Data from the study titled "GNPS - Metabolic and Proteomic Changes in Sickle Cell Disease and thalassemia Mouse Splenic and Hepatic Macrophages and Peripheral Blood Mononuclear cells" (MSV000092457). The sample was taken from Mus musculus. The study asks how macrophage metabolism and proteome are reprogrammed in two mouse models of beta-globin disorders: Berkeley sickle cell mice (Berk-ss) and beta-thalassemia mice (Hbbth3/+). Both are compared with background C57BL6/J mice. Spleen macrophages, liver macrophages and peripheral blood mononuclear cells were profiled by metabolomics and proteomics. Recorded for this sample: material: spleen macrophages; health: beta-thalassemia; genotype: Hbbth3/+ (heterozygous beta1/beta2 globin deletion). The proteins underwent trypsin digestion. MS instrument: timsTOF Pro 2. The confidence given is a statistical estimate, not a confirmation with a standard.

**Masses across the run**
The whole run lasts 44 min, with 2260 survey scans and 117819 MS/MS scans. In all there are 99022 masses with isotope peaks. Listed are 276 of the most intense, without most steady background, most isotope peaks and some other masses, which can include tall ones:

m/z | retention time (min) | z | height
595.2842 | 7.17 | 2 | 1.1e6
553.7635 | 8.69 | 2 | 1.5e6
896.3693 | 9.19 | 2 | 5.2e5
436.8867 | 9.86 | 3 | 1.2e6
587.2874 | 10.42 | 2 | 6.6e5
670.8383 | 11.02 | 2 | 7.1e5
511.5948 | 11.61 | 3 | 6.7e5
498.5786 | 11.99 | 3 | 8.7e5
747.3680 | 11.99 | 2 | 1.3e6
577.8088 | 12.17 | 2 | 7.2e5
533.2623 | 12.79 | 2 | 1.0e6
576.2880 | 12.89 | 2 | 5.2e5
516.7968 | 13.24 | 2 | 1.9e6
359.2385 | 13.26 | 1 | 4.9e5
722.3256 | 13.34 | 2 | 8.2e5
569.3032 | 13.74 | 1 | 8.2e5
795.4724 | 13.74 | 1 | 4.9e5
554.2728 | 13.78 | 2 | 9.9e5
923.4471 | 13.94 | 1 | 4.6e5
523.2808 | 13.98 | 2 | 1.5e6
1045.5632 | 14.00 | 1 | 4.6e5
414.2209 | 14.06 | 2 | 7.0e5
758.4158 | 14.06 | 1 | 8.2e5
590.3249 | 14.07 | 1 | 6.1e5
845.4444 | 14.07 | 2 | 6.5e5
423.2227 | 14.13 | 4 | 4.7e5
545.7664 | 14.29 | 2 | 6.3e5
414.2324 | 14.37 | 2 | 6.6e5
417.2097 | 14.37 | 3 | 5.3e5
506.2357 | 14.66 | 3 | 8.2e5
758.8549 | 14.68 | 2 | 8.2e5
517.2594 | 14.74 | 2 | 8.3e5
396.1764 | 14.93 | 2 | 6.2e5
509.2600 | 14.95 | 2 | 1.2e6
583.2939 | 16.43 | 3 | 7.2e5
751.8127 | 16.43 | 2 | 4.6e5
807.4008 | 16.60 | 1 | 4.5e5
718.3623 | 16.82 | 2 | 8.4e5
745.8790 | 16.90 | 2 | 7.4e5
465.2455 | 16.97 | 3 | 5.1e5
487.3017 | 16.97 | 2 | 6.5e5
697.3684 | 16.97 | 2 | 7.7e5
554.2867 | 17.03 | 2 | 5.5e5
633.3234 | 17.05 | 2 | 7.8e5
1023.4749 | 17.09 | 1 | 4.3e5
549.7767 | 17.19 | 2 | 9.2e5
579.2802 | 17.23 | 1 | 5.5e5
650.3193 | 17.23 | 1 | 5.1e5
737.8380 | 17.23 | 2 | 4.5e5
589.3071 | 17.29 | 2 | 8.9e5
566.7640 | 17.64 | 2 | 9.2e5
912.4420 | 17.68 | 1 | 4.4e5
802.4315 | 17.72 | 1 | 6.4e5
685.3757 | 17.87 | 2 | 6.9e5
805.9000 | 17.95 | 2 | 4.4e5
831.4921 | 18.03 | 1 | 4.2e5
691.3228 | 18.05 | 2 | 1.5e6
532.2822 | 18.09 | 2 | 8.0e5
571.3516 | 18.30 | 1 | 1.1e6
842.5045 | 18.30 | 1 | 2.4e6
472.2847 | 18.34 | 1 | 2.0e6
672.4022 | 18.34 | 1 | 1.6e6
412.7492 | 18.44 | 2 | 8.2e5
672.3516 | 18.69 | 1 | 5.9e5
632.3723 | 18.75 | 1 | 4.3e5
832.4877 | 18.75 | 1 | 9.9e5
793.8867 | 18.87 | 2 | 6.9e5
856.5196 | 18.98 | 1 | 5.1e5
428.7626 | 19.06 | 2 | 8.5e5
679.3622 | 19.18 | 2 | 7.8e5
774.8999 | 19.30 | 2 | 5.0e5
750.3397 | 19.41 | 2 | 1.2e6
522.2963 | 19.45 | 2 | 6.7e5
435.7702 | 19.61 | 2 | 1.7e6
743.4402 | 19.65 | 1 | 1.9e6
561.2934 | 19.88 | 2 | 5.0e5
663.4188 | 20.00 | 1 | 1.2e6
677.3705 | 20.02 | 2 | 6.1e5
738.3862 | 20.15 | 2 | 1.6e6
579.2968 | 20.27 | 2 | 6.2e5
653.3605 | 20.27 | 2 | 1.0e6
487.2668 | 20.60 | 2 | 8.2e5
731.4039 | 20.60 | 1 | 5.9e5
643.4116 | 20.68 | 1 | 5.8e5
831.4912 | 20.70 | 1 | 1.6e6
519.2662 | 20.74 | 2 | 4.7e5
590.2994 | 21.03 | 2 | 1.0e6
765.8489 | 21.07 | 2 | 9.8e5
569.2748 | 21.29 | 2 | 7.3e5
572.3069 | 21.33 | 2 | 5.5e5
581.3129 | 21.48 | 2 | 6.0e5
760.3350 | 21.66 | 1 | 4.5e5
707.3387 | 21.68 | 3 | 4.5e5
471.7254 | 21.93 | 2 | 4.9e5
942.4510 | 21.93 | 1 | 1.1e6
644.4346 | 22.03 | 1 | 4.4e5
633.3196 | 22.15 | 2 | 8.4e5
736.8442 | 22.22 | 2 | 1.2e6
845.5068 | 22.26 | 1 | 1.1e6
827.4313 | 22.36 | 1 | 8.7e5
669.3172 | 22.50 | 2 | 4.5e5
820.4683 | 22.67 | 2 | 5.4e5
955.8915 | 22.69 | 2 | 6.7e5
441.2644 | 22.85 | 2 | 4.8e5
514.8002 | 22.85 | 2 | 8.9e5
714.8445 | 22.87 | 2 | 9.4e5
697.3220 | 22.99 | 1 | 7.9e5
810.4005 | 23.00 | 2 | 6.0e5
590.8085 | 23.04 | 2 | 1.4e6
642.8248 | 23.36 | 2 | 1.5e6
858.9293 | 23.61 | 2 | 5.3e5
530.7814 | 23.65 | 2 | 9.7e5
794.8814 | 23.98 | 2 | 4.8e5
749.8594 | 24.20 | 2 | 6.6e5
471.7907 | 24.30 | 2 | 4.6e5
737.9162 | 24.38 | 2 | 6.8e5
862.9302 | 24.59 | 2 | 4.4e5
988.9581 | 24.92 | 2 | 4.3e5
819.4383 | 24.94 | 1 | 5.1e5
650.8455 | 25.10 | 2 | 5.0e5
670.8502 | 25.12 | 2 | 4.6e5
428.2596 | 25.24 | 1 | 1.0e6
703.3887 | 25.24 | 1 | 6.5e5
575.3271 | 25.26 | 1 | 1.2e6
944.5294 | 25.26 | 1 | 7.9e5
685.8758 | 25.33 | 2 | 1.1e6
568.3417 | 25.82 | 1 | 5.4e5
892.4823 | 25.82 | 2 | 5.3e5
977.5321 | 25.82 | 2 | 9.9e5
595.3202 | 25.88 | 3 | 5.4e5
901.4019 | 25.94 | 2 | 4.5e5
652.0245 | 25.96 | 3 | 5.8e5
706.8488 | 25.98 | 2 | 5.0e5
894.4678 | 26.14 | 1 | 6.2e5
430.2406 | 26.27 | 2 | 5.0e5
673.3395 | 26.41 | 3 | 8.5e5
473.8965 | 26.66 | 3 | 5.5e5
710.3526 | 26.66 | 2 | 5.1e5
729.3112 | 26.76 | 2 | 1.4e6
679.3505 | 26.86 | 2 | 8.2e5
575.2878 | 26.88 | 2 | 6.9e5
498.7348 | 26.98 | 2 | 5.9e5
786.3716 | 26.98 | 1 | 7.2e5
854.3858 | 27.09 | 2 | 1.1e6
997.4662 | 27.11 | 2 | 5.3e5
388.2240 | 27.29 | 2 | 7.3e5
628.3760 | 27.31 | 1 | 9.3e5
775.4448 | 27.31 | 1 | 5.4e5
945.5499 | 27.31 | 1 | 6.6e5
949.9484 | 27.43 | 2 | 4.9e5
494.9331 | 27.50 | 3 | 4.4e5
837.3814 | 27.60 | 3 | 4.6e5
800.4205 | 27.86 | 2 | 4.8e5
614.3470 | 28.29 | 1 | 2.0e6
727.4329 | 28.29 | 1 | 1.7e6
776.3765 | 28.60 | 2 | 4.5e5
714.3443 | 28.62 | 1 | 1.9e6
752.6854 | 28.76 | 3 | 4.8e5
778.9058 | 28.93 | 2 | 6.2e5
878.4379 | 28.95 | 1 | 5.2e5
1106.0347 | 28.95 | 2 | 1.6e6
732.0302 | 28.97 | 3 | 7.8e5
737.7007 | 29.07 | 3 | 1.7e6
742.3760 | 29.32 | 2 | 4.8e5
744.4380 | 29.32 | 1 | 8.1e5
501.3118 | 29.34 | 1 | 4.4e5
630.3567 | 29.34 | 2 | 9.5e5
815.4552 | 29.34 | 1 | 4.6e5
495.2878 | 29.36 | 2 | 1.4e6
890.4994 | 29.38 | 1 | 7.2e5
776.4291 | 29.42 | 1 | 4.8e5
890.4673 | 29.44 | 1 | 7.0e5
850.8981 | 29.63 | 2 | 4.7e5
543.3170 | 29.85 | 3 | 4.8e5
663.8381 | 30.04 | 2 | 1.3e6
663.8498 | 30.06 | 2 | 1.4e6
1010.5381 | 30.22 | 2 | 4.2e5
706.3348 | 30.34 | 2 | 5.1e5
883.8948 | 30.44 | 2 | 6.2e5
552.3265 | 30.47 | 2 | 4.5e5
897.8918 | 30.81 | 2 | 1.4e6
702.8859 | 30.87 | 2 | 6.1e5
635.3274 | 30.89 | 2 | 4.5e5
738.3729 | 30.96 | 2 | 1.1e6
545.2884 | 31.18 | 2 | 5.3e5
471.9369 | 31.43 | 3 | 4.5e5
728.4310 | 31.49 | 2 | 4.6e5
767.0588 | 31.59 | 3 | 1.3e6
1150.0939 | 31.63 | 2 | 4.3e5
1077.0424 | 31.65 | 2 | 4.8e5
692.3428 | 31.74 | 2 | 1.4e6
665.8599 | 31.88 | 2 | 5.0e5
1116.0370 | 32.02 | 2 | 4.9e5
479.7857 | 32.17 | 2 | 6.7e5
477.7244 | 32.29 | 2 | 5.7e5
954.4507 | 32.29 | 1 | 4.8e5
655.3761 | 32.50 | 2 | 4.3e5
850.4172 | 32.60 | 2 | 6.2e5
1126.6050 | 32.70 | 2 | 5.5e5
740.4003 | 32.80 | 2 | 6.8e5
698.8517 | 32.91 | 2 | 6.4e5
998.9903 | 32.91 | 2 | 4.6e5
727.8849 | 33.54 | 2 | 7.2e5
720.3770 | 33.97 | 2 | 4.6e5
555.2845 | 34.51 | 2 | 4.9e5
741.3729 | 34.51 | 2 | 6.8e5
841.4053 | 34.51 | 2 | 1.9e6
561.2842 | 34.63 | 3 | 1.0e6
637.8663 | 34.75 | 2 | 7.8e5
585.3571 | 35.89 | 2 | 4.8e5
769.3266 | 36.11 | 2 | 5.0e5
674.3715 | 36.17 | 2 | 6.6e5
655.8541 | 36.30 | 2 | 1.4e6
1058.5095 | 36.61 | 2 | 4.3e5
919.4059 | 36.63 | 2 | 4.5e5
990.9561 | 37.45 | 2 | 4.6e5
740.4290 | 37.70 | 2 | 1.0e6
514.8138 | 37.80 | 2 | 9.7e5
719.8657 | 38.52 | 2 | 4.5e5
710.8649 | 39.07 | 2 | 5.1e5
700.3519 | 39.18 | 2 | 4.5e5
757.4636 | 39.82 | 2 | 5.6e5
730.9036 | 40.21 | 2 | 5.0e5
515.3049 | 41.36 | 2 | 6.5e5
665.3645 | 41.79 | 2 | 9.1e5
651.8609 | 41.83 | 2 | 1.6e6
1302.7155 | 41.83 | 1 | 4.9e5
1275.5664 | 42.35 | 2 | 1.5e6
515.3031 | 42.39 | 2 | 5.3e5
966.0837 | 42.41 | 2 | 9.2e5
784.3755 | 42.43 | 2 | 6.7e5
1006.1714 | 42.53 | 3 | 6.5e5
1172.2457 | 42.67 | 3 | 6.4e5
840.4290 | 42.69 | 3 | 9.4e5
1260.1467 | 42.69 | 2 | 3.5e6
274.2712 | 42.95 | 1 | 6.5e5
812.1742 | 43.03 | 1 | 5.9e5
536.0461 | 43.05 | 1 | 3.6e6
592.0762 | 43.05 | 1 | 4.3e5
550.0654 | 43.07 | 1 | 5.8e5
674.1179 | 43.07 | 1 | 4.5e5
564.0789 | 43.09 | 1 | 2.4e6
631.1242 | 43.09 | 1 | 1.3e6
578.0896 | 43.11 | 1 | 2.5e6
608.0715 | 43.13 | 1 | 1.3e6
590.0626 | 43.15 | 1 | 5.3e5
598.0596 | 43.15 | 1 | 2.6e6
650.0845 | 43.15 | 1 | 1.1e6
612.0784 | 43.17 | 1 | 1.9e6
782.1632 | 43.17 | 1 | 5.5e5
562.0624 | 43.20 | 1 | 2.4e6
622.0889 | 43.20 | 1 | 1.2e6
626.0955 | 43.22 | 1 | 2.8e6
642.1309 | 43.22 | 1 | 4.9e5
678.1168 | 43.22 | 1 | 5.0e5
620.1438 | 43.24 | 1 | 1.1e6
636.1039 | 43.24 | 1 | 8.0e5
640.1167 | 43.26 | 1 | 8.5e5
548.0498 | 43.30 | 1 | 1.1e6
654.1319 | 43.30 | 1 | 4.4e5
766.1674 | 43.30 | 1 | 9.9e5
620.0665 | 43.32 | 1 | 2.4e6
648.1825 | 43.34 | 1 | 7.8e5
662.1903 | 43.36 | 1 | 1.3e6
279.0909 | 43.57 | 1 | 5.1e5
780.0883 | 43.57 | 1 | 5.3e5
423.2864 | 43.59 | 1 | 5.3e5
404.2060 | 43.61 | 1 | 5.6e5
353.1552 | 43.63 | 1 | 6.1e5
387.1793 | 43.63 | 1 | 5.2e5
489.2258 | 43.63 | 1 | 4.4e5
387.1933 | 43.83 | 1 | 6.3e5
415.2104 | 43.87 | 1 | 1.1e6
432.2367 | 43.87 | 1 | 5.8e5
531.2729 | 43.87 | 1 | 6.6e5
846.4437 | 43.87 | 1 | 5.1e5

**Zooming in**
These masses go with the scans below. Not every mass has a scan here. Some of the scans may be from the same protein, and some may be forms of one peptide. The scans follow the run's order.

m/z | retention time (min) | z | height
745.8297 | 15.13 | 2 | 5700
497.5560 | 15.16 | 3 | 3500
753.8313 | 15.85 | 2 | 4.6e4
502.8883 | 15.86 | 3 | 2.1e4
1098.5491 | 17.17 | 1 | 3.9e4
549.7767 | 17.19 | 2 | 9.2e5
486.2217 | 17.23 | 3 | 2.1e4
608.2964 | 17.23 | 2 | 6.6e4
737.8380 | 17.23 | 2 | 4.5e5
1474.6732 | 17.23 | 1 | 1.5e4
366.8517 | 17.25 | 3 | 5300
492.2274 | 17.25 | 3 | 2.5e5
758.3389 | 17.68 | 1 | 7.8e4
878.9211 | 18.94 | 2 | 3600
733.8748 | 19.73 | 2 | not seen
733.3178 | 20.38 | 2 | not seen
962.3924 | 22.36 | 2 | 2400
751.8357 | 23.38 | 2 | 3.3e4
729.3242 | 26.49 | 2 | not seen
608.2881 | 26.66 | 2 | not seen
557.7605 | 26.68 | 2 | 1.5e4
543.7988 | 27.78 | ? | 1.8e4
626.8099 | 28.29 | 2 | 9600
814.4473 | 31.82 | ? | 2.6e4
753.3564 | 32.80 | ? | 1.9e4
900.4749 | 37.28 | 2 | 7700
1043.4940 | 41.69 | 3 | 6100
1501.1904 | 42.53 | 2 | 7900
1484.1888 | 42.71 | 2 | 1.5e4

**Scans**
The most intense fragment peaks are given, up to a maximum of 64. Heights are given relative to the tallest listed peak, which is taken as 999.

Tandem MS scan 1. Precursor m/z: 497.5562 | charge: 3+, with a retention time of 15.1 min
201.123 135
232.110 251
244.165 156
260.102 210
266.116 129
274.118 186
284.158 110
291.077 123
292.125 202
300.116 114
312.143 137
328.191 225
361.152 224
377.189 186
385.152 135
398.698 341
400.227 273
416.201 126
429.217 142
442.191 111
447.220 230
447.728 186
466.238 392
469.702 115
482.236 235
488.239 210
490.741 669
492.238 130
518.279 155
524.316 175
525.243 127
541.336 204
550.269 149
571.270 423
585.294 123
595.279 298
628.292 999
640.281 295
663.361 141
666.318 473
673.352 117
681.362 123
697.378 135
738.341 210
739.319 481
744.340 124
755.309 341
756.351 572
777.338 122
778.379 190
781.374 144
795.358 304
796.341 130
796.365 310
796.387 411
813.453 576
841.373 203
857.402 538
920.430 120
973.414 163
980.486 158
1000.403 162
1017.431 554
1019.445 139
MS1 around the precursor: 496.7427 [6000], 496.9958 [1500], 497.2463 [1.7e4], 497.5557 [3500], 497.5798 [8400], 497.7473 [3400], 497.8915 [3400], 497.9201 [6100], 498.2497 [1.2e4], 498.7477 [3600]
Likeliest peptide: C(cam)VTLC(cam)TQGGHW(ox)R, 70%
Protein: Bone marrow proteoglycan (Prg2, Q61878), if the peptide is right
Peak identities: 232.110 a(2)+, 260.102 b(2)+, 361.152 b(3)+, 377.189 y(2)+, 571.270 y(4)+, 628.292 y(5)+, 739.319 y(6)-NH3+, 756.351 y(6)+, 857.402 y(7)+, 1000.403 y(8)-NH3+, 1017.431 y(8)+

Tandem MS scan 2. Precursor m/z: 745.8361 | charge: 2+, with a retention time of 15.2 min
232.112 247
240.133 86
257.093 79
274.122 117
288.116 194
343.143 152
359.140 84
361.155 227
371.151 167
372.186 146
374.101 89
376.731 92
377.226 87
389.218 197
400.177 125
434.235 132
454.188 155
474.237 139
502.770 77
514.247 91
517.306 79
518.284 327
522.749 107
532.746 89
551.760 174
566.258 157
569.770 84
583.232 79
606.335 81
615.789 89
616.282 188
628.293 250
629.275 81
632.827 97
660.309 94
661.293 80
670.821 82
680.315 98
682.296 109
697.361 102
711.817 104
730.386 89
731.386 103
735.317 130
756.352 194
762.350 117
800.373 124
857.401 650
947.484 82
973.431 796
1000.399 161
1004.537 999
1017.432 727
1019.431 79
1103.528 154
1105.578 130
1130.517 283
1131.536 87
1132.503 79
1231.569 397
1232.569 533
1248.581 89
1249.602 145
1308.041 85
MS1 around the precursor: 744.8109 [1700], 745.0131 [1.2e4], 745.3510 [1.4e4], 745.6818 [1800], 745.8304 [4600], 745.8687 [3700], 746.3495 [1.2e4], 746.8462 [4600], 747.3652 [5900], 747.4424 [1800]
Likeliest peptide: C(cam)VTLC(cam)TQGGHW(ox)R, 65%; else C(cam)VTLC(cam)TQGGH(ox)WR, 5%
Positional isomers that this scan does not fully resolve.
Protein: Bone marrow proteoglycan (Prg2, Q61878), if the peptide is right
Peak identities under the best match: 232.112 a(2)+, 343.143 b(3)-H2O+, 361.155 b(3)+, 474.237 b(4)+, 514.247 y(3)+, 616.282 y(10)++, 628.293 y(5)+, 735.317 b(6)+, 756.352 y(6)+, 857.401 y(7)+, 1000.399 y(8)-NH3+, 1017.432 y(8)+, 1130.517 y(9)+, 1231.569 y(10)+, 1232.569 y(10)+ isotope

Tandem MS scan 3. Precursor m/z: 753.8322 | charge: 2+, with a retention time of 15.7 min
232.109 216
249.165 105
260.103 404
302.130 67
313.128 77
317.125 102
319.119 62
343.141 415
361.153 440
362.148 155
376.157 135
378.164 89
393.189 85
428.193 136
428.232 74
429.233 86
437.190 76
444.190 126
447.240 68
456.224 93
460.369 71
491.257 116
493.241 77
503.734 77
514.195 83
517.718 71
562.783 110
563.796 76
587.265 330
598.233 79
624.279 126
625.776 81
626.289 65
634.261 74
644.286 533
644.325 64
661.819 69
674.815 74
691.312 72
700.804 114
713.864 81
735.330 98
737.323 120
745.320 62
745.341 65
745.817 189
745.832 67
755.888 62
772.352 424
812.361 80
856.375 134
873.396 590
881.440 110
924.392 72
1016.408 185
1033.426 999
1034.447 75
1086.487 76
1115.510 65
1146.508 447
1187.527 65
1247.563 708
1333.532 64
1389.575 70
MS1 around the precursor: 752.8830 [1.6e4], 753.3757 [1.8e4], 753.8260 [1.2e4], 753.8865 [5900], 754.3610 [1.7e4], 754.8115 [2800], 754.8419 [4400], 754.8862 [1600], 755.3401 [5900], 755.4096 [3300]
Likeliest peptide: C(cam)VTLC(cam)TQGGHW(diox)R, 90%
Protein: Bone marrow proteoglycan (Prg2, Q61878)
Peak identities: 232.109 a(2)+, 260.103 b(2)+, 343.141 b(3)-H2O+, 361.153 b(3)+, 376.157 y(2)-NH3+, 378.164 y(6)-NH3++, 393.189 y(2)+, 428.193 y(7)-H2O++, 456.224 b(4)-H2O+, 587.265 y(4)+, 624.279 y(10)++, 634.261 b(5)+, 644.286 y(5)+, 735.330 b(6)+, 745.320 precursor-NH3++, 772.352 y(6)+, 856.375 y(7)-NH3+, 873.396 y(7)+, 1016.408 y(8)-NH3+, 1033.426 y(8)+, 1146.508 y(9)+, 1247.563 y(10)+

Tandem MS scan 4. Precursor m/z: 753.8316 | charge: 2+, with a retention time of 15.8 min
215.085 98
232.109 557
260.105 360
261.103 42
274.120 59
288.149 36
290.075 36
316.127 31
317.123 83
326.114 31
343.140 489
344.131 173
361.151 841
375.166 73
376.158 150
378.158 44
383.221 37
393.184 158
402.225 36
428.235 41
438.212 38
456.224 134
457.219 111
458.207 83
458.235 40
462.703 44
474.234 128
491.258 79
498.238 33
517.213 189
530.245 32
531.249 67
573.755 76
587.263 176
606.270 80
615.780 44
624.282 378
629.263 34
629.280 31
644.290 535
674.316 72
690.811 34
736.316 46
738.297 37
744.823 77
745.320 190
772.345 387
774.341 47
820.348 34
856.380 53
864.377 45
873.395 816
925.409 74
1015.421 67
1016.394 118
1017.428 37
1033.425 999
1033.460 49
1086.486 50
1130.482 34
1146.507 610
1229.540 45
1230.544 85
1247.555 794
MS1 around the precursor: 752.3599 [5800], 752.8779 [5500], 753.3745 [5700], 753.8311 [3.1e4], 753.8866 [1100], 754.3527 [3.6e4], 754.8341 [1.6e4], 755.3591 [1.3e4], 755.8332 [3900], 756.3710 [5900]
Same precursor as scan 3 and at about the same time. The peaks in common include scan 3's y(4)+, y(5)+, y(6)+, y(7)+, y(8)+, y(9)+, y(10)+ and y(10)++.
Likeliest peptide: C(cam)VTLC(cam)TQGGHW(diox)R, 90%
Protein: Bone marrow proteoglycan (Prg2, Q61878)
Peak identities: 232.109 a(2)+, 260.105 b(2)+, 274.120 int LC(cam), 343.140 b(3)-H2O+, 361.151 b(3)+, 375.166 int TLC(cam), 376.158 y(2)-NH3+, 378.158 y(6)-NH3++, 393.184 y(2)+, 456.224 b(4)-H2O+, 474.234 b(4)+, 517.213 y(8)++, 530.245 y(3)+, 573.755 y(9)++, 587.263 y(4)+, 624.282 y(10)++, 644.290 y(5)+, 744.823 precursor-H2O++, 745.320 precursor-NH3++, 772.345 y(6)+, 856.380 y(7)-NH3+, 873.395 y(7)+, 1015.421 y(8)-H2O+, 1016.394 y(8)-NH3+, 1033.425 y(8)+, 1146.507 y(9)+, 1229.540 y(10)-H2O+, 1230.544 y(10)-NH3+, 1247.555 y(10)+

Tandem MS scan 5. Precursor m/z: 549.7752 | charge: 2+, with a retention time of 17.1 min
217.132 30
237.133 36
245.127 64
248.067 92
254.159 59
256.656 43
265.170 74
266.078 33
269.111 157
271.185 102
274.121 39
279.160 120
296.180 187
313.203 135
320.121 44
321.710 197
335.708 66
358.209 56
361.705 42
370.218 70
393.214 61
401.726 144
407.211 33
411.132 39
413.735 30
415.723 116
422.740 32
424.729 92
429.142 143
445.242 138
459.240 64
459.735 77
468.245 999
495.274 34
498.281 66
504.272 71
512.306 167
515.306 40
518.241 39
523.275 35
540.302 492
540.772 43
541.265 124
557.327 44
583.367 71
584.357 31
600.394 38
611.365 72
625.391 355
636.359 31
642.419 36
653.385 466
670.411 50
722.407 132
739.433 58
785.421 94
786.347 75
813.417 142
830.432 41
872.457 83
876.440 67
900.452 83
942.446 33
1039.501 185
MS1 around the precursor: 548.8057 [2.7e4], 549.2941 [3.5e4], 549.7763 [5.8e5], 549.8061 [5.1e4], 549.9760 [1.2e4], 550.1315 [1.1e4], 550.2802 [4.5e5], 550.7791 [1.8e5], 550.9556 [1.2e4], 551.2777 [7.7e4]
Likeliest peptide: RRPFIC(cam)SY, 99%
Protein: Bone marrow proteoglycan (Prg2, Q61878)
Peak identities: 269.111 y(2)+, 296.180 b(2)-NH3+, 335.708 b(5)++, 358.209 int PFI, 407.211 b(6)-NH3++, 411.132 y(3)-H2O+, 415.723 b(6)++, 429.142 y(3)+, 459.240 b(7)++, 518.241 int PFIC(cam), 540.302 b(4)-NH3+, 540.772 precursor-H2O++, 541.265 precursor-NH3++, 557.327 b(4)+, 642.419 a(5)+, 653.385 b(5)-NH3+, 670.411 b(5)+, 786.347 y(6)+, 813.417 b(6)-NH3+, 830.432 b(6)+, 900.452 b(7)-NH3+, 942.446 y(7)+

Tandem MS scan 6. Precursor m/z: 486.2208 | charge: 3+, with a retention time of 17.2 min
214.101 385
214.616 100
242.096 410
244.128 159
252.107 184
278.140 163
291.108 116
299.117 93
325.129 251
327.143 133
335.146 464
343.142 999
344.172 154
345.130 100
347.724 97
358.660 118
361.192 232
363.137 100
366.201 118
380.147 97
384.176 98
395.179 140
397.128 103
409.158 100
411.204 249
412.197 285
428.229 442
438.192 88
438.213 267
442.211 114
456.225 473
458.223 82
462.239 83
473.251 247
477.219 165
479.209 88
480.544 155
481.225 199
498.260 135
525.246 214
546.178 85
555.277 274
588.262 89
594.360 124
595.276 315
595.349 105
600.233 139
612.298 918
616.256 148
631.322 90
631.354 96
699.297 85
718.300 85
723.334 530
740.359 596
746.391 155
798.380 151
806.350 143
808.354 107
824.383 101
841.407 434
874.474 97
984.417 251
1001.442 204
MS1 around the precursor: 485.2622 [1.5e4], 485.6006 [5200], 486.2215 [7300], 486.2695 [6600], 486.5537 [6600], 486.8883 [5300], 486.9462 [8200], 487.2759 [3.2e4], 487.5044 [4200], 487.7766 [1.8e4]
Likeliest peptide: C(cam)VT(-h2o)LC(cam)TQGGHWR, 70%
Protein: Bone marrow proteoglycan (Prg2, Q61878), if the peptide is right
Peak identities: 242.096 b(2)-H2O+, 252.107 int GGH, 278.140 y(4)++, 325.129 b(3)-H2O+, 343.142 b(3)+, 344.172 y(2)-NH3+, 361.192 y(2)+, 412.197 y(7)-H2O++, 428.229 a(4)+, 438.213 b(4)-H2O+, 456.225 b(4)+, 480.544 precursor-NH3+++, 481.225 y(3)-NH3+, 498.260 y(3)+, 555.277 y(4)+, 588.262 a(5)+, 595.276 y(5)-NH3+, 612.298 y(5)+, 616.256 b(5)+, 699.297 b(6)-H2O+, 723.334 y(6)-NH3+, 740.359 y(6)+, 824.383 y(7)-NH3+, 841.407 y(7)+, 984.417 y(8)-NH3+, 1001.442 y(8)+

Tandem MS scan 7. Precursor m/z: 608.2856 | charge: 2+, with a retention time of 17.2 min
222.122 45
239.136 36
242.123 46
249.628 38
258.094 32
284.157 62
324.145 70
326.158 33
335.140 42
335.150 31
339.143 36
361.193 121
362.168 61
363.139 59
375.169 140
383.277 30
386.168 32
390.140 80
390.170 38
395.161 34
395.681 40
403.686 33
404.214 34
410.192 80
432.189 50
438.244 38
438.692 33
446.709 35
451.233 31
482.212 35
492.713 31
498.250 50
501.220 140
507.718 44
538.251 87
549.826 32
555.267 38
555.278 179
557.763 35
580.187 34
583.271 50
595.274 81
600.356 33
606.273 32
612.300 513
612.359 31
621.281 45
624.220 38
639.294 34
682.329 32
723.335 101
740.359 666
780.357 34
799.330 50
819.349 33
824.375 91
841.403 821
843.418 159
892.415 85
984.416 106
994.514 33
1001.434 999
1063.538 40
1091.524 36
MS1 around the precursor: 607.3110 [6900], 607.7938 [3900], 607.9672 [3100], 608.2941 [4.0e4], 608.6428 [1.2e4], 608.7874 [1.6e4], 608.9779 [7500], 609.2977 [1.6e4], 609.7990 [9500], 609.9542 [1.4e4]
Likeliest peptide: TLC(cam)TQGGHWR, 99%
Protein: Bone marrow proteoglycan (Prg2, Q61878)
Peak identities: 324.145 int HW, 361.193 y(2)+, 362.168 y(6)-NH3++, 375.169 b(3)+, 492.713 y(8)-NH3++, 498.250 y(3)+, 501.220 y(8)++, 538.251 y(4)-NH3+, 555.278 y(4)+, 557.763 y(9)++, 595.274 y(5)-NH3+, 612.300 y(5)+, 723.335 y(6)-NH3+, 740.359 y(6)+, 824.375 y(7)-NH3+, 841.403 y(7)+, 984.416 y(8)-NH3+, 1001.434 y(8)+

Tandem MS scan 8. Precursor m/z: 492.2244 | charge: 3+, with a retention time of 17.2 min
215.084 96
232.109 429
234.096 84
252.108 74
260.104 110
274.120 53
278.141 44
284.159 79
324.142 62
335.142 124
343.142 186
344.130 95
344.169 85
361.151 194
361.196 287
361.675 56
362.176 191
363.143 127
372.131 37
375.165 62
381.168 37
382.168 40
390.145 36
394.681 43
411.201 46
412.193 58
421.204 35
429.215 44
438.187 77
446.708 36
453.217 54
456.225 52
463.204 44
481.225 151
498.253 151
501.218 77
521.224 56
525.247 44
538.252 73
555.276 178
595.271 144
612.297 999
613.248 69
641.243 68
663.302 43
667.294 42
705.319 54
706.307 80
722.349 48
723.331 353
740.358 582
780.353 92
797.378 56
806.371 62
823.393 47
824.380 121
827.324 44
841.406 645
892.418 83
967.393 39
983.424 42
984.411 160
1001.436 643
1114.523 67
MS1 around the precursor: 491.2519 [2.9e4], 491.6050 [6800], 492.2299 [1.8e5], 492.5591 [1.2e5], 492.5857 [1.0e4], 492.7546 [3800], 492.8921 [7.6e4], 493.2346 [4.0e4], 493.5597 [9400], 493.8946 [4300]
Relative to scan 4, the neutral mass is about 32.00 Da lighter. The peaks in common include scan 4's b(2)+ and b(3)+. Shifted by that mass: that scan's y(2)+ to 361.196, y(3)+ to 498.253, y(4)+ to 555.276, y(5)+ to 612.297, y(6)+ to 740.358.
Likeliest peptide: C(cam)VTLC(cam)TQGGHWR, 99%
Protein: Bone marrow proteoglycan (Prg2, Q61878)
Peak identities: 232.109 a(2)+, 252.108 int GGH, 260.104 b(2)+, 274.120 int LC(cam), 278.141 y(4)++, 324.142 int HW, 343.142 b(3)-H2O+, 344.169 y(2)-NH3+, 361.151 b(3)+, 361.196 y(2)+, 375.165 int TLC(cam), 412.193 y(7)-H2O++, 421.204 y(7)++, 438.187 int GGHW, 456.225 b(4)-H2O+, 481.225 y(3)-NH3+, 498.253 y(3)+, 501.218 y(8)++, 538.252 y(4)-NH3+, 555.276 y(4)+, 595.271 y(5)-NH3+, 612.297 y(5)+, 723.331 y(6)-NH3+, 740.358 y(6)+, 823.393 y(7)-H2O+, 824.380 y(7)-NH3+, 841.406 y(7)+, 983.424 y(8)-H2O+, 984.411 y(8)-NH3+, 1001.436 y(8)+, 1114.523 y(9)+

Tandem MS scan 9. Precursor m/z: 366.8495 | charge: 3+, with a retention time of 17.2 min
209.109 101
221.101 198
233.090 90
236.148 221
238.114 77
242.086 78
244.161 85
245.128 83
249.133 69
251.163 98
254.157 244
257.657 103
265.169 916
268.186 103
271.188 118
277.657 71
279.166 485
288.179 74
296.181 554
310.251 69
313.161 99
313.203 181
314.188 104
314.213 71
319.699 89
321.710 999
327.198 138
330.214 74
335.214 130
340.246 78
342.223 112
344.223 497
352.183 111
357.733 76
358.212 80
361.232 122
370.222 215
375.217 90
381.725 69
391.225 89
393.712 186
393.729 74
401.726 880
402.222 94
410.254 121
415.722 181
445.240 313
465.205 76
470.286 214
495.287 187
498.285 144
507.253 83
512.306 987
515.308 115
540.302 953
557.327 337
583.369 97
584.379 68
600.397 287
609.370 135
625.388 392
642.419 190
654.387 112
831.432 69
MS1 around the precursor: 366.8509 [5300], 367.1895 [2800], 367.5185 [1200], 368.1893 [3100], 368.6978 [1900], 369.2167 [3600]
Likeliest peptide: RRPFIC(cam)SY, 75%
Protein: Bone marrow proteoglycan (Prg2, Q61878), if the peptide is right
Peak identities: 279.166 b(4)++, 296.181 b(2)-NH3+, 313.203 b(2)+, 327.198 b(5)-NH3++, 410.254 b(3)+, 415.722 b(6)++, 540.302 b(4)-NH3+, 557.327 b(4)+

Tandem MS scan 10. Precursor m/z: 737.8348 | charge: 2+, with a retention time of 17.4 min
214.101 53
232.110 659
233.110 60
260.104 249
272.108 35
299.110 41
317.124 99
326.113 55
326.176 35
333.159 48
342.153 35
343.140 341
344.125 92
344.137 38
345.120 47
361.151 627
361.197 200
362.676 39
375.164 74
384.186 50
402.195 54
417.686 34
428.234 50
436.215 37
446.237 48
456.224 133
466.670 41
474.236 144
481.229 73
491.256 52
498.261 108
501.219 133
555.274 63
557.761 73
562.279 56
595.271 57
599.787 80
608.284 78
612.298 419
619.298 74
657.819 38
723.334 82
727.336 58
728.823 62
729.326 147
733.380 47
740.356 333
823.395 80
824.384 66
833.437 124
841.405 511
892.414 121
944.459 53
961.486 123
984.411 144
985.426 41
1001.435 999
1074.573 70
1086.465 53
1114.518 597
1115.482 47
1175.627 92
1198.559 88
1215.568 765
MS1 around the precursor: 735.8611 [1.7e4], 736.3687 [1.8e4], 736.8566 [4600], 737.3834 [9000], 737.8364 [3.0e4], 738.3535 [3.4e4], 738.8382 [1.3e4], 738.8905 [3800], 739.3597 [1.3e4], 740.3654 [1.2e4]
Same neutral mass as scan 8, in a different charge state and at about the same time. Recurring here: scan 8's y(3)+, y(4)+, y(5)+, y(6)+, y(7)+, y(8)+, y(8)++ and y(9)+.
Likeliest peptide: C(cam)VTLC(cam)TQGGHWR, 99%
Protein: Bone marrow proteoglycan (Prg2, Q61878)
Peak identities: 232.110 a(2)+, 260.104 b(2)+, 333.159 a(3)+, 343.140 b(3)-H2O+, 361.151 b(3)+, 361.197 y(2)+, 456.224 b(4)-H2O+, 474.236 b(4)+, 481.229 y(3)-NH3+, 498.261 y(3)+, 501.219 y(8)++, 555.274 y(4)+, 557.761 y(9)++, 595.271 y(5)-NH3+, 608.284 y(10)++, 612.298 y(5)+, 657.819 y(11)++, 723.334 y(6)-NH3+, 728.823 precursor-H2O++, 729.326 precursor-NH3++, 740.356 y(6)+, 823.395 y(7)-H2O+, 824.384 y(7)-NH3+, 841.405 y(7)+, 984.411 y(8)-NH3+, 1001.435 y(8)+, 1114.518 y(9)+, 1215.568 y(10)+

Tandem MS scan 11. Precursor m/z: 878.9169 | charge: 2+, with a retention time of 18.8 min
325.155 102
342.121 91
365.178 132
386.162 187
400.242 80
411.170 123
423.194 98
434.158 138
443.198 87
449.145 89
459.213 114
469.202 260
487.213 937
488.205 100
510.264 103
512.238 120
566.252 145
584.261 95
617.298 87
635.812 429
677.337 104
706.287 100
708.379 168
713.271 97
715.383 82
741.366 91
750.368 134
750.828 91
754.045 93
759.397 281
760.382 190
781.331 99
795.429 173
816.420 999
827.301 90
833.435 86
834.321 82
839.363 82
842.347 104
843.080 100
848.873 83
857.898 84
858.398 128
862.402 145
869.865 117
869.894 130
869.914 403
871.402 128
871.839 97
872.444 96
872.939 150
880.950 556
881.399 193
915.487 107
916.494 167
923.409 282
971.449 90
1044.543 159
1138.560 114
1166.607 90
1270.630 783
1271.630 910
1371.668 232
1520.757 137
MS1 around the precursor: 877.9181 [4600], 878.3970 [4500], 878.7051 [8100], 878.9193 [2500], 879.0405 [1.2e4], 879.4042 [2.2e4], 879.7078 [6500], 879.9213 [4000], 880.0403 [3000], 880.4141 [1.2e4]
Likeliest peptide: ADAQTPEEVGPSEASLR, 99%
Protein: Vacuolar ATPase assembly protein VMA22 (Vma22, Q8VE99)
Peak identities: 386.162 b(4)+, 469.202 b(5)-H2O+, 487.213 b(5)+, 566.252 b(6)-H2O+, 584.261 b(6)+, 635.812 y(12)++, 677.337 y(13)-H2O++, 741.366 y(14)-H2O++, 750.368 y(14)++, 759.397 y(7)+, 816.420 y(8)+, 842.347 b(8)+, 869.914 precursor-H2O++, 915.487 y(9)+, 923.409 b(9)-H2O+, 1044.543 y(10)+, 1270.630 y(12)+, 1271.630 y(12)+ isotope, 1371.668 y(13)+

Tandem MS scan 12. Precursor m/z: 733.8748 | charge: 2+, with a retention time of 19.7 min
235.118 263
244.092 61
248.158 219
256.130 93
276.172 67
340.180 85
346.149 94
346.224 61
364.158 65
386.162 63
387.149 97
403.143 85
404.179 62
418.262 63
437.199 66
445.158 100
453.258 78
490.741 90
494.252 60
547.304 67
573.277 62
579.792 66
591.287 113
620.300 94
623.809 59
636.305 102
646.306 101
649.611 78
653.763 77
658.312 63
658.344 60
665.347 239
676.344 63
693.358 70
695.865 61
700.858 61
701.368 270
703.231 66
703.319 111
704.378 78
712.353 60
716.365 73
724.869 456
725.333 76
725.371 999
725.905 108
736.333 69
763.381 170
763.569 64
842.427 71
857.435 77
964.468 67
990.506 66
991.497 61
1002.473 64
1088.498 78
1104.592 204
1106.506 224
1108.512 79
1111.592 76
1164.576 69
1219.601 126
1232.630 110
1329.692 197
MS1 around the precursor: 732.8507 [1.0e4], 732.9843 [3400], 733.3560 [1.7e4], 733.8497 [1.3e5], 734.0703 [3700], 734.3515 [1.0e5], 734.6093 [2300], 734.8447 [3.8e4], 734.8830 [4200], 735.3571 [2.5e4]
Likeliest peptide: HPELNISEEGITK, 99%
Protein: Nucleolar transcription factor 1 (Ubtf, P25976)
Peak identities: 235.118 b(2)+, 248.158 y(2)+, 346.149 b(3)-H2O+, 364.158 b(3)+, 403.143 int SEEG, 418.262 y(4)+, 547.304 y(5)+, 573.277 b(5)-H2O+, 591.287 b(5)+, 658.344 y(6)-H2O+, 665.347 y(12)++, 676.344 y(6)+, 704.378 b(6)+, 724.869 precursor-H2O++, 725.371 precursor-NH3++, 763.381 y(7)+, 990.506 y(9)+, 1088.498 b(10)-H2O+, 1106.506 b(10)+, 1219.601 b(11)+, 1232.630 y(11)+, 1329.692 y(12)+

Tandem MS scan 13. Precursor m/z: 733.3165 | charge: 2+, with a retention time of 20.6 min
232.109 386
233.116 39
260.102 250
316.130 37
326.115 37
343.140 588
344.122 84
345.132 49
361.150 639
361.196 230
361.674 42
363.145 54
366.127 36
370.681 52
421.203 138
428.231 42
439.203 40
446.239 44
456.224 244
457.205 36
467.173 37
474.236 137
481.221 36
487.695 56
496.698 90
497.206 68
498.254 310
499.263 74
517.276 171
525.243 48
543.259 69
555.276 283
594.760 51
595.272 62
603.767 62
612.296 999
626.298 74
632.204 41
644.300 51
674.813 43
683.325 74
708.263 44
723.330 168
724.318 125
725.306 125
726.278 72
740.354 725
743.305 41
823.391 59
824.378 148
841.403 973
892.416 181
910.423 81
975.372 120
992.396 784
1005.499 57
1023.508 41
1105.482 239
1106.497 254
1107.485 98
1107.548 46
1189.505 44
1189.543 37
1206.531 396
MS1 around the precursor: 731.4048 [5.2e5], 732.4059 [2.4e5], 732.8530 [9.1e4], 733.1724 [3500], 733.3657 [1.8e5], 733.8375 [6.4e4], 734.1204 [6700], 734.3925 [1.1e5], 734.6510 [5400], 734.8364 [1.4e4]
Relative to scan 8, the neutral mass is about 9.03 Da lighter. Recurring here: that scan's b(3)+, y(2)+, y(3)+, y(4)+, y(5)+, y(6)+, y(7)+ and y(7)++. Shifted by that mass, divided by the ion's charge: that scan's y(8)+ to 992.396, y(8)++ to 496.698, y(9)+ to 1105.482.
Likeliest peptide: C(cam)VTLC(triox)TQGGHWR, 90%
Protein: Bone marrow proteoglycan (Prg2, Q61878)
Peak identities: 232.109 a(2)+, 260.102 b(2)+, 343.140 b(3)-H2O+, 361.150 b(3)+, 361.196 y(2)+, 370.681 y(6)++, 421.203 y(7)++, 446.239 a(4)+, 456.224 b(4)-H2O+, 474.236 b(4)+, 481.221 y(3)-NH3+, 487.695 y(8)-H2O++, 496.698 y(8)++, 498.254 y(3)+, 555.276 y(4)+, 594.760 y(10)-H2O++, 595.272 y(5)-NH3+, 603.767 y(10)++, 612.296 y(5)+, 644.300 y(11)-H2O++, 708.263 b(6)-H2O+, 723.330 y(6)-NH3+, 724.318 precursor-H2O++, 726.278 b(6)+, 740.354 y(6)+, 823.391 y(7)-H2O+, 824.378 y(7)-NH3+, 841.403 y(7)+, 975.372 y(8)-NH3+, 992.396 y(8)+, 1105.482 y(9)+, 1189.505 y(10)-NH3+, 1206.531 y(10)+

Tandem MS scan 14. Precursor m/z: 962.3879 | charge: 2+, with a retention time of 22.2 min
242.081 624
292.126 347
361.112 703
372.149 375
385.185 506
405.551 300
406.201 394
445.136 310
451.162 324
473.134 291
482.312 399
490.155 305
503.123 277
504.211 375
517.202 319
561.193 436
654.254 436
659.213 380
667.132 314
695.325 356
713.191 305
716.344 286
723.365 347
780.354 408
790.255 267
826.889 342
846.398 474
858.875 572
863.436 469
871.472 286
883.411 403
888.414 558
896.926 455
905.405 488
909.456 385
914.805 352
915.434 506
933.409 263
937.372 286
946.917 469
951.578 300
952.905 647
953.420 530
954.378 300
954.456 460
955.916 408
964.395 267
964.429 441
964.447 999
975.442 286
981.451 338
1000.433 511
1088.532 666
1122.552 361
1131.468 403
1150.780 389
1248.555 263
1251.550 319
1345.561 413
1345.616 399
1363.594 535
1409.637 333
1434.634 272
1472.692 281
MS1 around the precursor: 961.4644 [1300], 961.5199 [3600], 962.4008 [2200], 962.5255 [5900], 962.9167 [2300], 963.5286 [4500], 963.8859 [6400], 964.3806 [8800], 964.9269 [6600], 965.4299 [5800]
Likeliest peptide: (ac)-M(ox)NGEADC(cam)PTDLEM(ox)AAPK, 90%
Protein: Nucleolar transcription factor 1 (Ubtf, P25976)
Peak identities: 361.112 b(3)+, 473.134 b(4)-NH3+, 490.155 b(4)+, 561.193 b(5)+, 858.875 y(16)-H2O++, 1088.532 y(10)+, 1248.555 y(11)+, 1345.561 y(12)-H2O+, 1363.594 y(12)+, 1434.634 y(13)+

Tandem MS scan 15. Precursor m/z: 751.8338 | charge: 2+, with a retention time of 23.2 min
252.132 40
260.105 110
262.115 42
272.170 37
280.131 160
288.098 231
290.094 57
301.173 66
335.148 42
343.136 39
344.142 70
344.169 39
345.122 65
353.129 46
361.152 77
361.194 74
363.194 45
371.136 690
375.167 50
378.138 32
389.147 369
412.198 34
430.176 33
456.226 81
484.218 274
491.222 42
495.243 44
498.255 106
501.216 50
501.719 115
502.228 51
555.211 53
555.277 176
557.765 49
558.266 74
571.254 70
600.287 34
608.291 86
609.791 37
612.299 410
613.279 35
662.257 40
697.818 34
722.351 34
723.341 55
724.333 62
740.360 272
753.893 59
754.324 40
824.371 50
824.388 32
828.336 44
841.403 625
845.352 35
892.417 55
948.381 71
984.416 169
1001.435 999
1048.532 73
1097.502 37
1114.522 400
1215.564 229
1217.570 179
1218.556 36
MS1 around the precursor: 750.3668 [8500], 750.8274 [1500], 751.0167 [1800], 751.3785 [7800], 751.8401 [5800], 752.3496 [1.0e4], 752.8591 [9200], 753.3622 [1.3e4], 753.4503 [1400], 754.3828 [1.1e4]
Against scan 10, the neutral mass is about 28.00 Da heavier. The peaks in common include scan 10's y(6)+, y(7)+, y(8)+, y(8)++, y(9)+, y(9)++, y(10)+ and y(10)++. Shifted by that mass: scan 10's b(2)+ to 288.098, b(3)+ to 389.147, b(4)+ to 502.228.
Likeliest peptide: (fo)-C(cam)VTLC(cam)TQGGHWR, 90%
Protein: Bone marrow proteoglycan (Prg2, Q61878)
Peak identities: 260.105 a(2)+, 288.098 b(2)+, 344.169 y(2)-NH3+, 361.152 a(3)+, 361.194 y(2)+, 371.136 b(3)-H2O+, 375.167 int TLC(cam), 389.147 b(3)+, 412.198 y(7)-H2O++, 484.218 b(4)-H2O+, 498.255 y(3)+, 501.216 y(8)++, 502.228 b(4)+, 555.277 y(4)+, 557.765 y(9)++, 608.291 y(10)++, 612.299 y(5)+, 662.257 b(5)+, 723.341 y(6)-NH3+, 740.360 y(6)+, 824.388 y(7)-NH3+, 841.403 y(7)+, 948.381 b(8)+, 984.416 y(8)-NH3+, 1001.435 y(8)+, 1097.502 y(9)-NH3+, 1114.522 y(9)+, 1215.564 y(10)+

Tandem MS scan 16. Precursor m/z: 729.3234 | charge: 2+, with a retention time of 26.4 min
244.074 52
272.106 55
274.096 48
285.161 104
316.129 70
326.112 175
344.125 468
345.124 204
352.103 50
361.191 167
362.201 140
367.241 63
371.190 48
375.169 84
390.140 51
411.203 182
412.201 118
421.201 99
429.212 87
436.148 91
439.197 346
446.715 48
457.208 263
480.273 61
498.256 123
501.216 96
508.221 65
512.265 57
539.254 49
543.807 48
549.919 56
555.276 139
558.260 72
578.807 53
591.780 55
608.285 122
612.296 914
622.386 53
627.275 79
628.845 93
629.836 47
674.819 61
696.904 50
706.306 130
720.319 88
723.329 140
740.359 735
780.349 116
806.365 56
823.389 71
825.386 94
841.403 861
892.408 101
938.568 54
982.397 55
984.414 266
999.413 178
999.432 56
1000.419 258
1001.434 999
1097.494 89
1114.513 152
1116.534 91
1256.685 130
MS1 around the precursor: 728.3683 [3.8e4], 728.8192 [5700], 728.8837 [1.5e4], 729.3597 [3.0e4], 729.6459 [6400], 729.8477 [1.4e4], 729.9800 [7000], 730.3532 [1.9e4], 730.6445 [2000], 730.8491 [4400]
Likeliest peptide: no peptide assigned

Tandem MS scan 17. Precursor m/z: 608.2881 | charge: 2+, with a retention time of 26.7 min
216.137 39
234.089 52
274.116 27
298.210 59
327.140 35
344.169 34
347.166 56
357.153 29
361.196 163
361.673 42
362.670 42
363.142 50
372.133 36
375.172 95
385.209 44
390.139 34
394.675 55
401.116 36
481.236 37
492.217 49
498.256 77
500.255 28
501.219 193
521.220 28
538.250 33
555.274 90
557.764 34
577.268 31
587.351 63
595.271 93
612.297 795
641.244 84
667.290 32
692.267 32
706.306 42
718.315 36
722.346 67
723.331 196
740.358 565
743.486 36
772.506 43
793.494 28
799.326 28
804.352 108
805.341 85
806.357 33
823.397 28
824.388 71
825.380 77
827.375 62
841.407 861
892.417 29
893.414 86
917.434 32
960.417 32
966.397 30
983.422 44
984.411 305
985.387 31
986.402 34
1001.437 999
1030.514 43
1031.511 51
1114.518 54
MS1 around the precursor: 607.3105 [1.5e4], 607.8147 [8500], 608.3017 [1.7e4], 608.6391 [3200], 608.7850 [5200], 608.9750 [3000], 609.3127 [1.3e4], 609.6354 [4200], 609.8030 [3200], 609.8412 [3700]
The same precursor as scan 7, but 10 min later. The peaks in common include that scan's y(3)+, y(4)+, y(5)+, y(6)+, y(7)+, y(8)+, y(8)++ and y(9)++.
Likeliest peptide: TLC(cam)TQGGHWR, 99%
Protein: Bone marrow proteoglycan (Prg2, Q61878)
Peak identities: 344.169 y(2)-NH3+, 357.153 b(3)-H2O+, 361.196 y(2)+, 375.172 b(3)+, 481.236 y(3)-NH3+, 492.217 y(8)-H2O++, 498.256 y(3)+, 501.219 y(8)++, 538.250 y(4)-NH3+, 555.274 y(4)+, 557.764 y(9)++, 595.271 y(5)-NH3+, 612.297 y(5)+, 718.315 b(7)+, 723.331 y(6)-NH3+, 740.358 y(6)+, 823.397 y(7)-H2O+, 824.388 y(7)-NH3+, 841.407 y(7)+, 983.422 y(8)-H2O+, 984.411 y(8)-NH3+, 1001.437 y(8)+, 1114.518 y(9)+

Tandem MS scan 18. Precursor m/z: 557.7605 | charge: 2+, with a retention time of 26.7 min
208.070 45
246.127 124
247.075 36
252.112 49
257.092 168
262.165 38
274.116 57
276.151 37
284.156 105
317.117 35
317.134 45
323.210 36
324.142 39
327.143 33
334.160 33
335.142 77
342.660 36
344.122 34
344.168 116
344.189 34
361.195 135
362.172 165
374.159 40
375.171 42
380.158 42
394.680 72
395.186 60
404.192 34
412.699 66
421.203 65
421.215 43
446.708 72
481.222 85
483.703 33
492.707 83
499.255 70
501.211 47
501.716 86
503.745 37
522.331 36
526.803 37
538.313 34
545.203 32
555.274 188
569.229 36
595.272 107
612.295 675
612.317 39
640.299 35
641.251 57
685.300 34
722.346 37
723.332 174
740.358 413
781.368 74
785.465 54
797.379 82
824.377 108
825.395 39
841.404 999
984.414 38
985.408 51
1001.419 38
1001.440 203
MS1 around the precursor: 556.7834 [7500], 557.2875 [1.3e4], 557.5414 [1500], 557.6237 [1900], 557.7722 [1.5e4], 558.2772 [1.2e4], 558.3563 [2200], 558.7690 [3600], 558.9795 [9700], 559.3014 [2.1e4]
Against scan 7, the neutral mass is about 101.05 Da lighter. The peaks in common include that scan's y(2)+, y(4)+, y(5)+, y(6)+, y(7)+ and y(8)+.
Likeliest peptide: LC(cam)TQGGHWR, 99%
Protein: Bone marrow proteoglycan (Prg2, Q61878)
Peak identities: 246.127 a(2)+, 324.142 int HW, 344.168 y(2)-NH3+, 361.195 y(2)+, 362.172 y(6)-NH3++, 375.171 b(3)+, 412.699 y(7)-NH3++, 421.203 y(7)++, 481.222 y(3)-NH3+, 492.707 y(8)-NH3++, 555.274 y(4)+, 595.272 y(5)-NH3+, 612.295 y(5)+, 723.332 y(6)-NH3+, 740.358 y(6)+, 824.377 y(7)-NH3+, 841.404 y(7)+, 984.414 y(8)-NH3+, 1001.440 y(8)+

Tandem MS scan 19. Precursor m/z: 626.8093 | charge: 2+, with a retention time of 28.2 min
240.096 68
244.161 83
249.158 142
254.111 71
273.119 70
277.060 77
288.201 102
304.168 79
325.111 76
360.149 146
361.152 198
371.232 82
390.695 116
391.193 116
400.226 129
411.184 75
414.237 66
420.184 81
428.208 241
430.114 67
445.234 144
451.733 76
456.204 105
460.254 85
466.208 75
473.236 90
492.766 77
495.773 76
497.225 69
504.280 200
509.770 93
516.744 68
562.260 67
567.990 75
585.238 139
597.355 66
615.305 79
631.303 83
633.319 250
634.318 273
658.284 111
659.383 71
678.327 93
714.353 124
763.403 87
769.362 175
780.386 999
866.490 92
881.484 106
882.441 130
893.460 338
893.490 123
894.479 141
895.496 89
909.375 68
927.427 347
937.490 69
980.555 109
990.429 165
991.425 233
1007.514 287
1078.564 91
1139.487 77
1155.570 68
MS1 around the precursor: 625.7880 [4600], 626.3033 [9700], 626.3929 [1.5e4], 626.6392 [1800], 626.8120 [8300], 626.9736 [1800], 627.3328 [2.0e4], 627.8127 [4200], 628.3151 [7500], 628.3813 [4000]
Likeliest peptide: SSANLFEITDR, 99%
Protein: Transmembrane protein 104 (Tmem104, Q3TB48)
Peak identities: 273.119 y(2)-NH3+, 360.149 b(4)+, 390.695 y(6)++, 391.193 y(3)+, 456.204 b(5)-NH3+, 473.236 b(5)+, 504.280 y(4)+, 615.305 y(5)-H2O+, 633.319 y(5)+, 780.386 y(6)+, 893.460 y(7)+, 1007.514 y(8)+, 1078.564 y(9)+

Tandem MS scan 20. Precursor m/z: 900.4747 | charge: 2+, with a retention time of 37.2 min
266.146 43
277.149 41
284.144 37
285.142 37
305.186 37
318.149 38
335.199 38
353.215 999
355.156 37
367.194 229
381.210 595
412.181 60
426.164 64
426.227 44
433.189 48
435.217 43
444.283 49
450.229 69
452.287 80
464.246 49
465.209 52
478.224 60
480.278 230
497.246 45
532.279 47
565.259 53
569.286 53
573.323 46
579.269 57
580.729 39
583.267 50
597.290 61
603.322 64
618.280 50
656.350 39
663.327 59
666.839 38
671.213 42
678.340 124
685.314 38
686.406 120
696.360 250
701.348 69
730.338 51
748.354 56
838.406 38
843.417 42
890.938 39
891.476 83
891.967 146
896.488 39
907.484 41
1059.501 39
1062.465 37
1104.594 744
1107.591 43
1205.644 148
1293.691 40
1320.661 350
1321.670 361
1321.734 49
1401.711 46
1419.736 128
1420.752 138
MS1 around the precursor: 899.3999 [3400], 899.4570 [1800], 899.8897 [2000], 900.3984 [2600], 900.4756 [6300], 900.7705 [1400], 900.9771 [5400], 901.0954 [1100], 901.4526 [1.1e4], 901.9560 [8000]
Likeliest peptide: LD(-h2o)GLVDTPTGYIESLPK, 35%
Protein: Nucleosome assembly protein 1-like 1 (Nap1l1, P28656), if the peptide is right
Peak identities: 353.215 a(4)+, 367.194 int D(-h2o)GLV, 381.210 b(4)+, 444.283 y(4)+, 452.287 a(5)+, 480.278 b(5)+, 532.279 int PTGYI, 573.323 y(5)+, 603.322 y(11)++, 678.340 b(7)-H2O+, 686.406 y(6)+, 696.360 b(7)+, 891.476 precursor-H2O++, 891.967 precursor-NH3++, 1104.594 y(10)+, 1205.644 y(11)+, 1320.661 y(12)+, 1321.670 y(12)+ isotope, 1401.711 y(13)-H2O+, 1419.736 y(13)+

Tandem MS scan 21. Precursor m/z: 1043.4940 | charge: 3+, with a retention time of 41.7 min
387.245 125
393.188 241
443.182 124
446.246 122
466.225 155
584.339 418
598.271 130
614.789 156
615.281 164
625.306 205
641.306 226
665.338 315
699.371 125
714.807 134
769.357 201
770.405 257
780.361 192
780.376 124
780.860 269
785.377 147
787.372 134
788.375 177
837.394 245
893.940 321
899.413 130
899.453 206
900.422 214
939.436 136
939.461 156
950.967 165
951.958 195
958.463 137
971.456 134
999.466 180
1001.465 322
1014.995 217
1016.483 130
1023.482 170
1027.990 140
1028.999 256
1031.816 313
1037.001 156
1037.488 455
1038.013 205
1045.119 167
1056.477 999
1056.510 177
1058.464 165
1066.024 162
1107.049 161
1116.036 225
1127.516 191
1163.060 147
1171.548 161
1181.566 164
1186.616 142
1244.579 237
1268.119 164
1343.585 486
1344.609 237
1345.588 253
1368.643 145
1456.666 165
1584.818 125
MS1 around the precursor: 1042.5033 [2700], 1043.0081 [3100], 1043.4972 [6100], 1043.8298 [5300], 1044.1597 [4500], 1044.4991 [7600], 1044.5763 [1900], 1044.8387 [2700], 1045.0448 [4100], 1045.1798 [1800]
Likeliest peptide: KQVEVDAQQC(cam)MLEILDTAGTEQFTAM(ox)R, 99%
Protein: Ras-related protein Rap-1b (Rap1b, Q99JI6)
Peak identities: 393.188 y(3)+, 584.339 b(5)+, 614.789 y(11)++, 641.306 y(5)+, 699.371 b(6)+, 769.357 y(6)+, 770.405 b(7)+, 780.361 b(13)++, 780.860 b(13)++ isotope, 785.377 y(14)++, 950.967 b(16)++, 999.466 y(8)+, 1001.465 b(17)++, 1027.990 b(18)-H2O++, 1037.001 b(18)++, 1037.488 precursor-H2O+++, 1056.477 y(9)+, 1056.510 b(19)-H2O++, 1107.049 b(20)-H2O++, 1116.036 b(20)++, 1127.516 y(10)+, 1171.548 b(21)-H2O++, 1244.579 b(22)++, 1343.585 y(12)+, 1368.643 b(24)++, 1456.666 y(13)+

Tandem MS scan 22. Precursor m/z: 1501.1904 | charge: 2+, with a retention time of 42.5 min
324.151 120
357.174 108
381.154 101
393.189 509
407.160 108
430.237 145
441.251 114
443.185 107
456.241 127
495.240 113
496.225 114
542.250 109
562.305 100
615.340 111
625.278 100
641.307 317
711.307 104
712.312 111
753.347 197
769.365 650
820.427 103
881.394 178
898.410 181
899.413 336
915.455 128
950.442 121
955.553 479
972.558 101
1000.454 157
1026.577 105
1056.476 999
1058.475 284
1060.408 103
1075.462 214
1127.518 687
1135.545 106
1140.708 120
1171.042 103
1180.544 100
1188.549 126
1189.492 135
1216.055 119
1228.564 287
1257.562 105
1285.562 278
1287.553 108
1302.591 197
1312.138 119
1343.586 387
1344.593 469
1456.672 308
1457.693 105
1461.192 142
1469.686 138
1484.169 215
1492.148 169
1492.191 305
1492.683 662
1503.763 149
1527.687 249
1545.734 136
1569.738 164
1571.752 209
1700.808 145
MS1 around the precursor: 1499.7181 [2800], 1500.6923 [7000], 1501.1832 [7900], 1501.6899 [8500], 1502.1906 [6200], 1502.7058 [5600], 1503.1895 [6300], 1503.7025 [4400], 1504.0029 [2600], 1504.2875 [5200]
Likeliest peptide: QVEVDAQQC(cam)MLEILDTAGTEQFTAM(ox)R isolated at M+1, 80%; else QVEVDAQQ(deam)C(cam)MLEILDTAGTEQFTAM(ox)R, 15%; else QVEVDAQ(deam)QC(cam)MLEILDTAGTEQFTAM(ox)R, 5%
A deamidated peptide is hard to tell from a heavier isotope of the unmodified one.
Protein: Ras-related protein Rap-1b (Rap1b, Q99JI6)
Peak identities under the best match: 357.174 b(3)+, 393.189 y(3)+, 430.237 y(4)-CH4SO+, 443.185 int DAQQ, 456.241 b(4)+, 625.278 b(6)-NH3+, 641.307 y(5)+, 753.347 b(7)-NH3+, 769.365 y(6)+, 881.394 b(8)-NH3+, 898.410 b(8)+, 899.413 b(8)+ isotope, 1056.476 y(9)+, 1058.475 b(9)+, 1127.518 y(10)+, 1171.042 y(20)-H2O++, 1189.492 b(10)+, 1228.564 y(11)+, 1285.562 b(11)-NH3+, 1302.591 b(11)+, 1343.586 y(12)+, 1344.593 y(12)+ isotope, 1456.672 y(13)+, 1492.191 precursor-NH3++, 1492.683 precursor-NH3++ isotope, 1527.687 b(13)-NH3+, 1569.738 y(14)+

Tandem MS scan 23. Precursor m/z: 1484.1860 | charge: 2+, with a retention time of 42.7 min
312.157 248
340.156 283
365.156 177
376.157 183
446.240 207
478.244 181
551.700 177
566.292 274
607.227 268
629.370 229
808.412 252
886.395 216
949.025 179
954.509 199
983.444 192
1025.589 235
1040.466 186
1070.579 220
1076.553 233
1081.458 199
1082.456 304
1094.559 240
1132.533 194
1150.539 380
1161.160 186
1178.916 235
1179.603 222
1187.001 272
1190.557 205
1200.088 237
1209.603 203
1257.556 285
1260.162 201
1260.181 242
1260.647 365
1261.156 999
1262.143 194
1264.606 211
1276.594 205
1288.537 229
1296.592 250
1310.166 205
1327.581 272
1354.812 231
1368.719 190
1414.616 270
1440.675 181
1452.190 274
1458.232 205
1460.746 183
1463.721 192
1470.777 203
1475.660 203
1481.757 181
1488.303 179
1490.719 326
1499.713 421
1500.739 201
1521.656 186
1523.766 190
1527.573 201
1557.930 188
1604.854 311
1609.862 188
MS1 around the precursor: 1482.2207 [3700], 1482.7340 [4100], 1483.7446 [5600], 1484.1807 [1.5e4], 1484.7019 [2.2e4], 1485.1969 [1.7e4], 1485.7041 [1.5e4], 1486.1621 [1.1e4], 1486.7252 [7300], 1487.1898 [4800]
Likeliest peptide: (pyro)-QVEVDAQQC(cam)MLEILDTAGTEQFTAMR, 90%
Protein: Ras-related protein Rap-1b (Rap1b, Q99JI6)
Peak identities: 312.157 a(3)+, 340.156 b(3)+, 478.244 y(4)+, 983.444 y(8)+, 1040.466 y(9)+, 1327.581 y(12)+, 1414.616 b(12)+, 1440.675 y(13)+, 1475.660 precursor-NH3++

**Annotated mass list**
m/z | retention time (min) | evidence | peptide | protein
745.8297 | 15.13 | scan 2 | C(cam)VTLC(cam)TQGGHW(ox)R (uncertain) | Prg2, if the peptide is right
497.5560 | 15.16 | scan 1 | C(cam)VTLC(cam)TQGGHW(ox)R (uncertain) | Prg2, if the peptide is right
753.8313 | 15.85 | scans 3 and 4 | C(cam)VTLC(cam)TQGGHW(diox)R | Prg2
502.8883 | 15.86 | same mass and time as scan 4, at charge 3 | C(cam)VTLC(cam)TQGGHW(diox)R | Prg2
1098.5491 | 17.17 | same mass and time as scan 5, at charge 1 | RRPFIC(cam)SY | Prg2
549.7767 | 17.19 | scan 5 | RRPFIC(cam)SY | Prg2
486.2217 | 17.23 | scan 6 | C(cam)VT(-h2o)LC(cam)TQGGHWR (uncertain) | Prg2, if the peptide is right
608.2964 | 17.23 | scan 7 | TLC(cam)TQGGHWR | Prg2
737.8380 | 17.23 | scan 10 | C(cam)VTLC(cam)TQGGHWR | Prg2
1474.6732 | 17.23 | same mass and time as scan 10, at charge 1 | C(cam)VTLC(cam)TQGGHWR | Prg2
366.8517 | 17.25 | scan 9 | RRPFIC(cam)SY (uncertain) | Prg2, if the peptide is right
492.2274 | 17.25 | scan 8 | C(cam)VTLC(cam)TQGGHWR | Prg2
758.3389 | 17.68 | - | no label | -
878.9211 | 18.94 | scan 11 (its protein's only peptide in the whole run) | ADAQTPEEVGPSEASLR | Vma22 (rests on one peptide)
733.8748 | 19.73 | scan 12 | HPELNISEEGITK | Ubtf
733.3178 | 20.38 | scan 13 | C(cam)VTLC(triox)TQGGHWR | Prg2
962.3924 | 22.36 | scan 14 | (ac)-M(ox)NGEADC(cam)PTDLEM(ox)AAPK | Ubtf
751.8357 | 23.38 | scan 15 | (fo)-C(cam)VTLC(cam)TQGGHWR | Prg2
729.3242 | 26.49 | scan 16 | no label | -
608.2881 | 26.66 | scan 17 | TLC(cam)TQGGHWR | Prg2
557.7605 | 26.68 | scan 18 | LC(cam)TQGGHWR | Prg2
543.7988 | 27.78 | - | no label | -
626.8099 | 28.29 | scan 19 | SSANLFEITDR | Tmem104
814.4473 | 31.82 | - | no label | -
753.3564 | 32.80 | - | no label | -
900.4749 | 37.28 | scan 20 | LD(-h2o)GLVDTPTGYIESLPK (only a guess) | Nap1l1, if the peptide is right
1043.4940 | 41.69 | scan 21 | KQVEVDAQQC(cam)MLEILDTAGTEQFTAM(ox)R | Rap1b
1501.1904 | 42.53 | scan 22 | QVEVDAQQC(cam)MLEILDTAGTEQFTAM(ox)R isolated at M+1 (uncertain) | Rap1b
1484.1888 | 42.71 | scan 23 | (pyro)-QVEVDAQQC(cam)MLEILDTAGTEQFTAMR | Rap1b

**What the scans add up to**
- Scans 3, 4, 5, 7, 8, 10, 13, 15, 17 and 18: 4 peptides of Bone marrow proteoglycan (Prg2, Q61878). These scans cover residues 198-209 and 216-223 of its 223 residues. Scans 1, 2, 6 and 9 may belong here too.
- Scans 12 and 14: 2 peptides of Nucleolar transcription factor 1 (Ubtf, P25976). These scans cover residues 1-17 and 267-279 of its 765 residues.
- Scans 21, 22 and 23: 2 peptides of Ras-related protein Rap-1b (Rap1b, Q99JI6). These scans cover residues 42-68 of its 184 residues.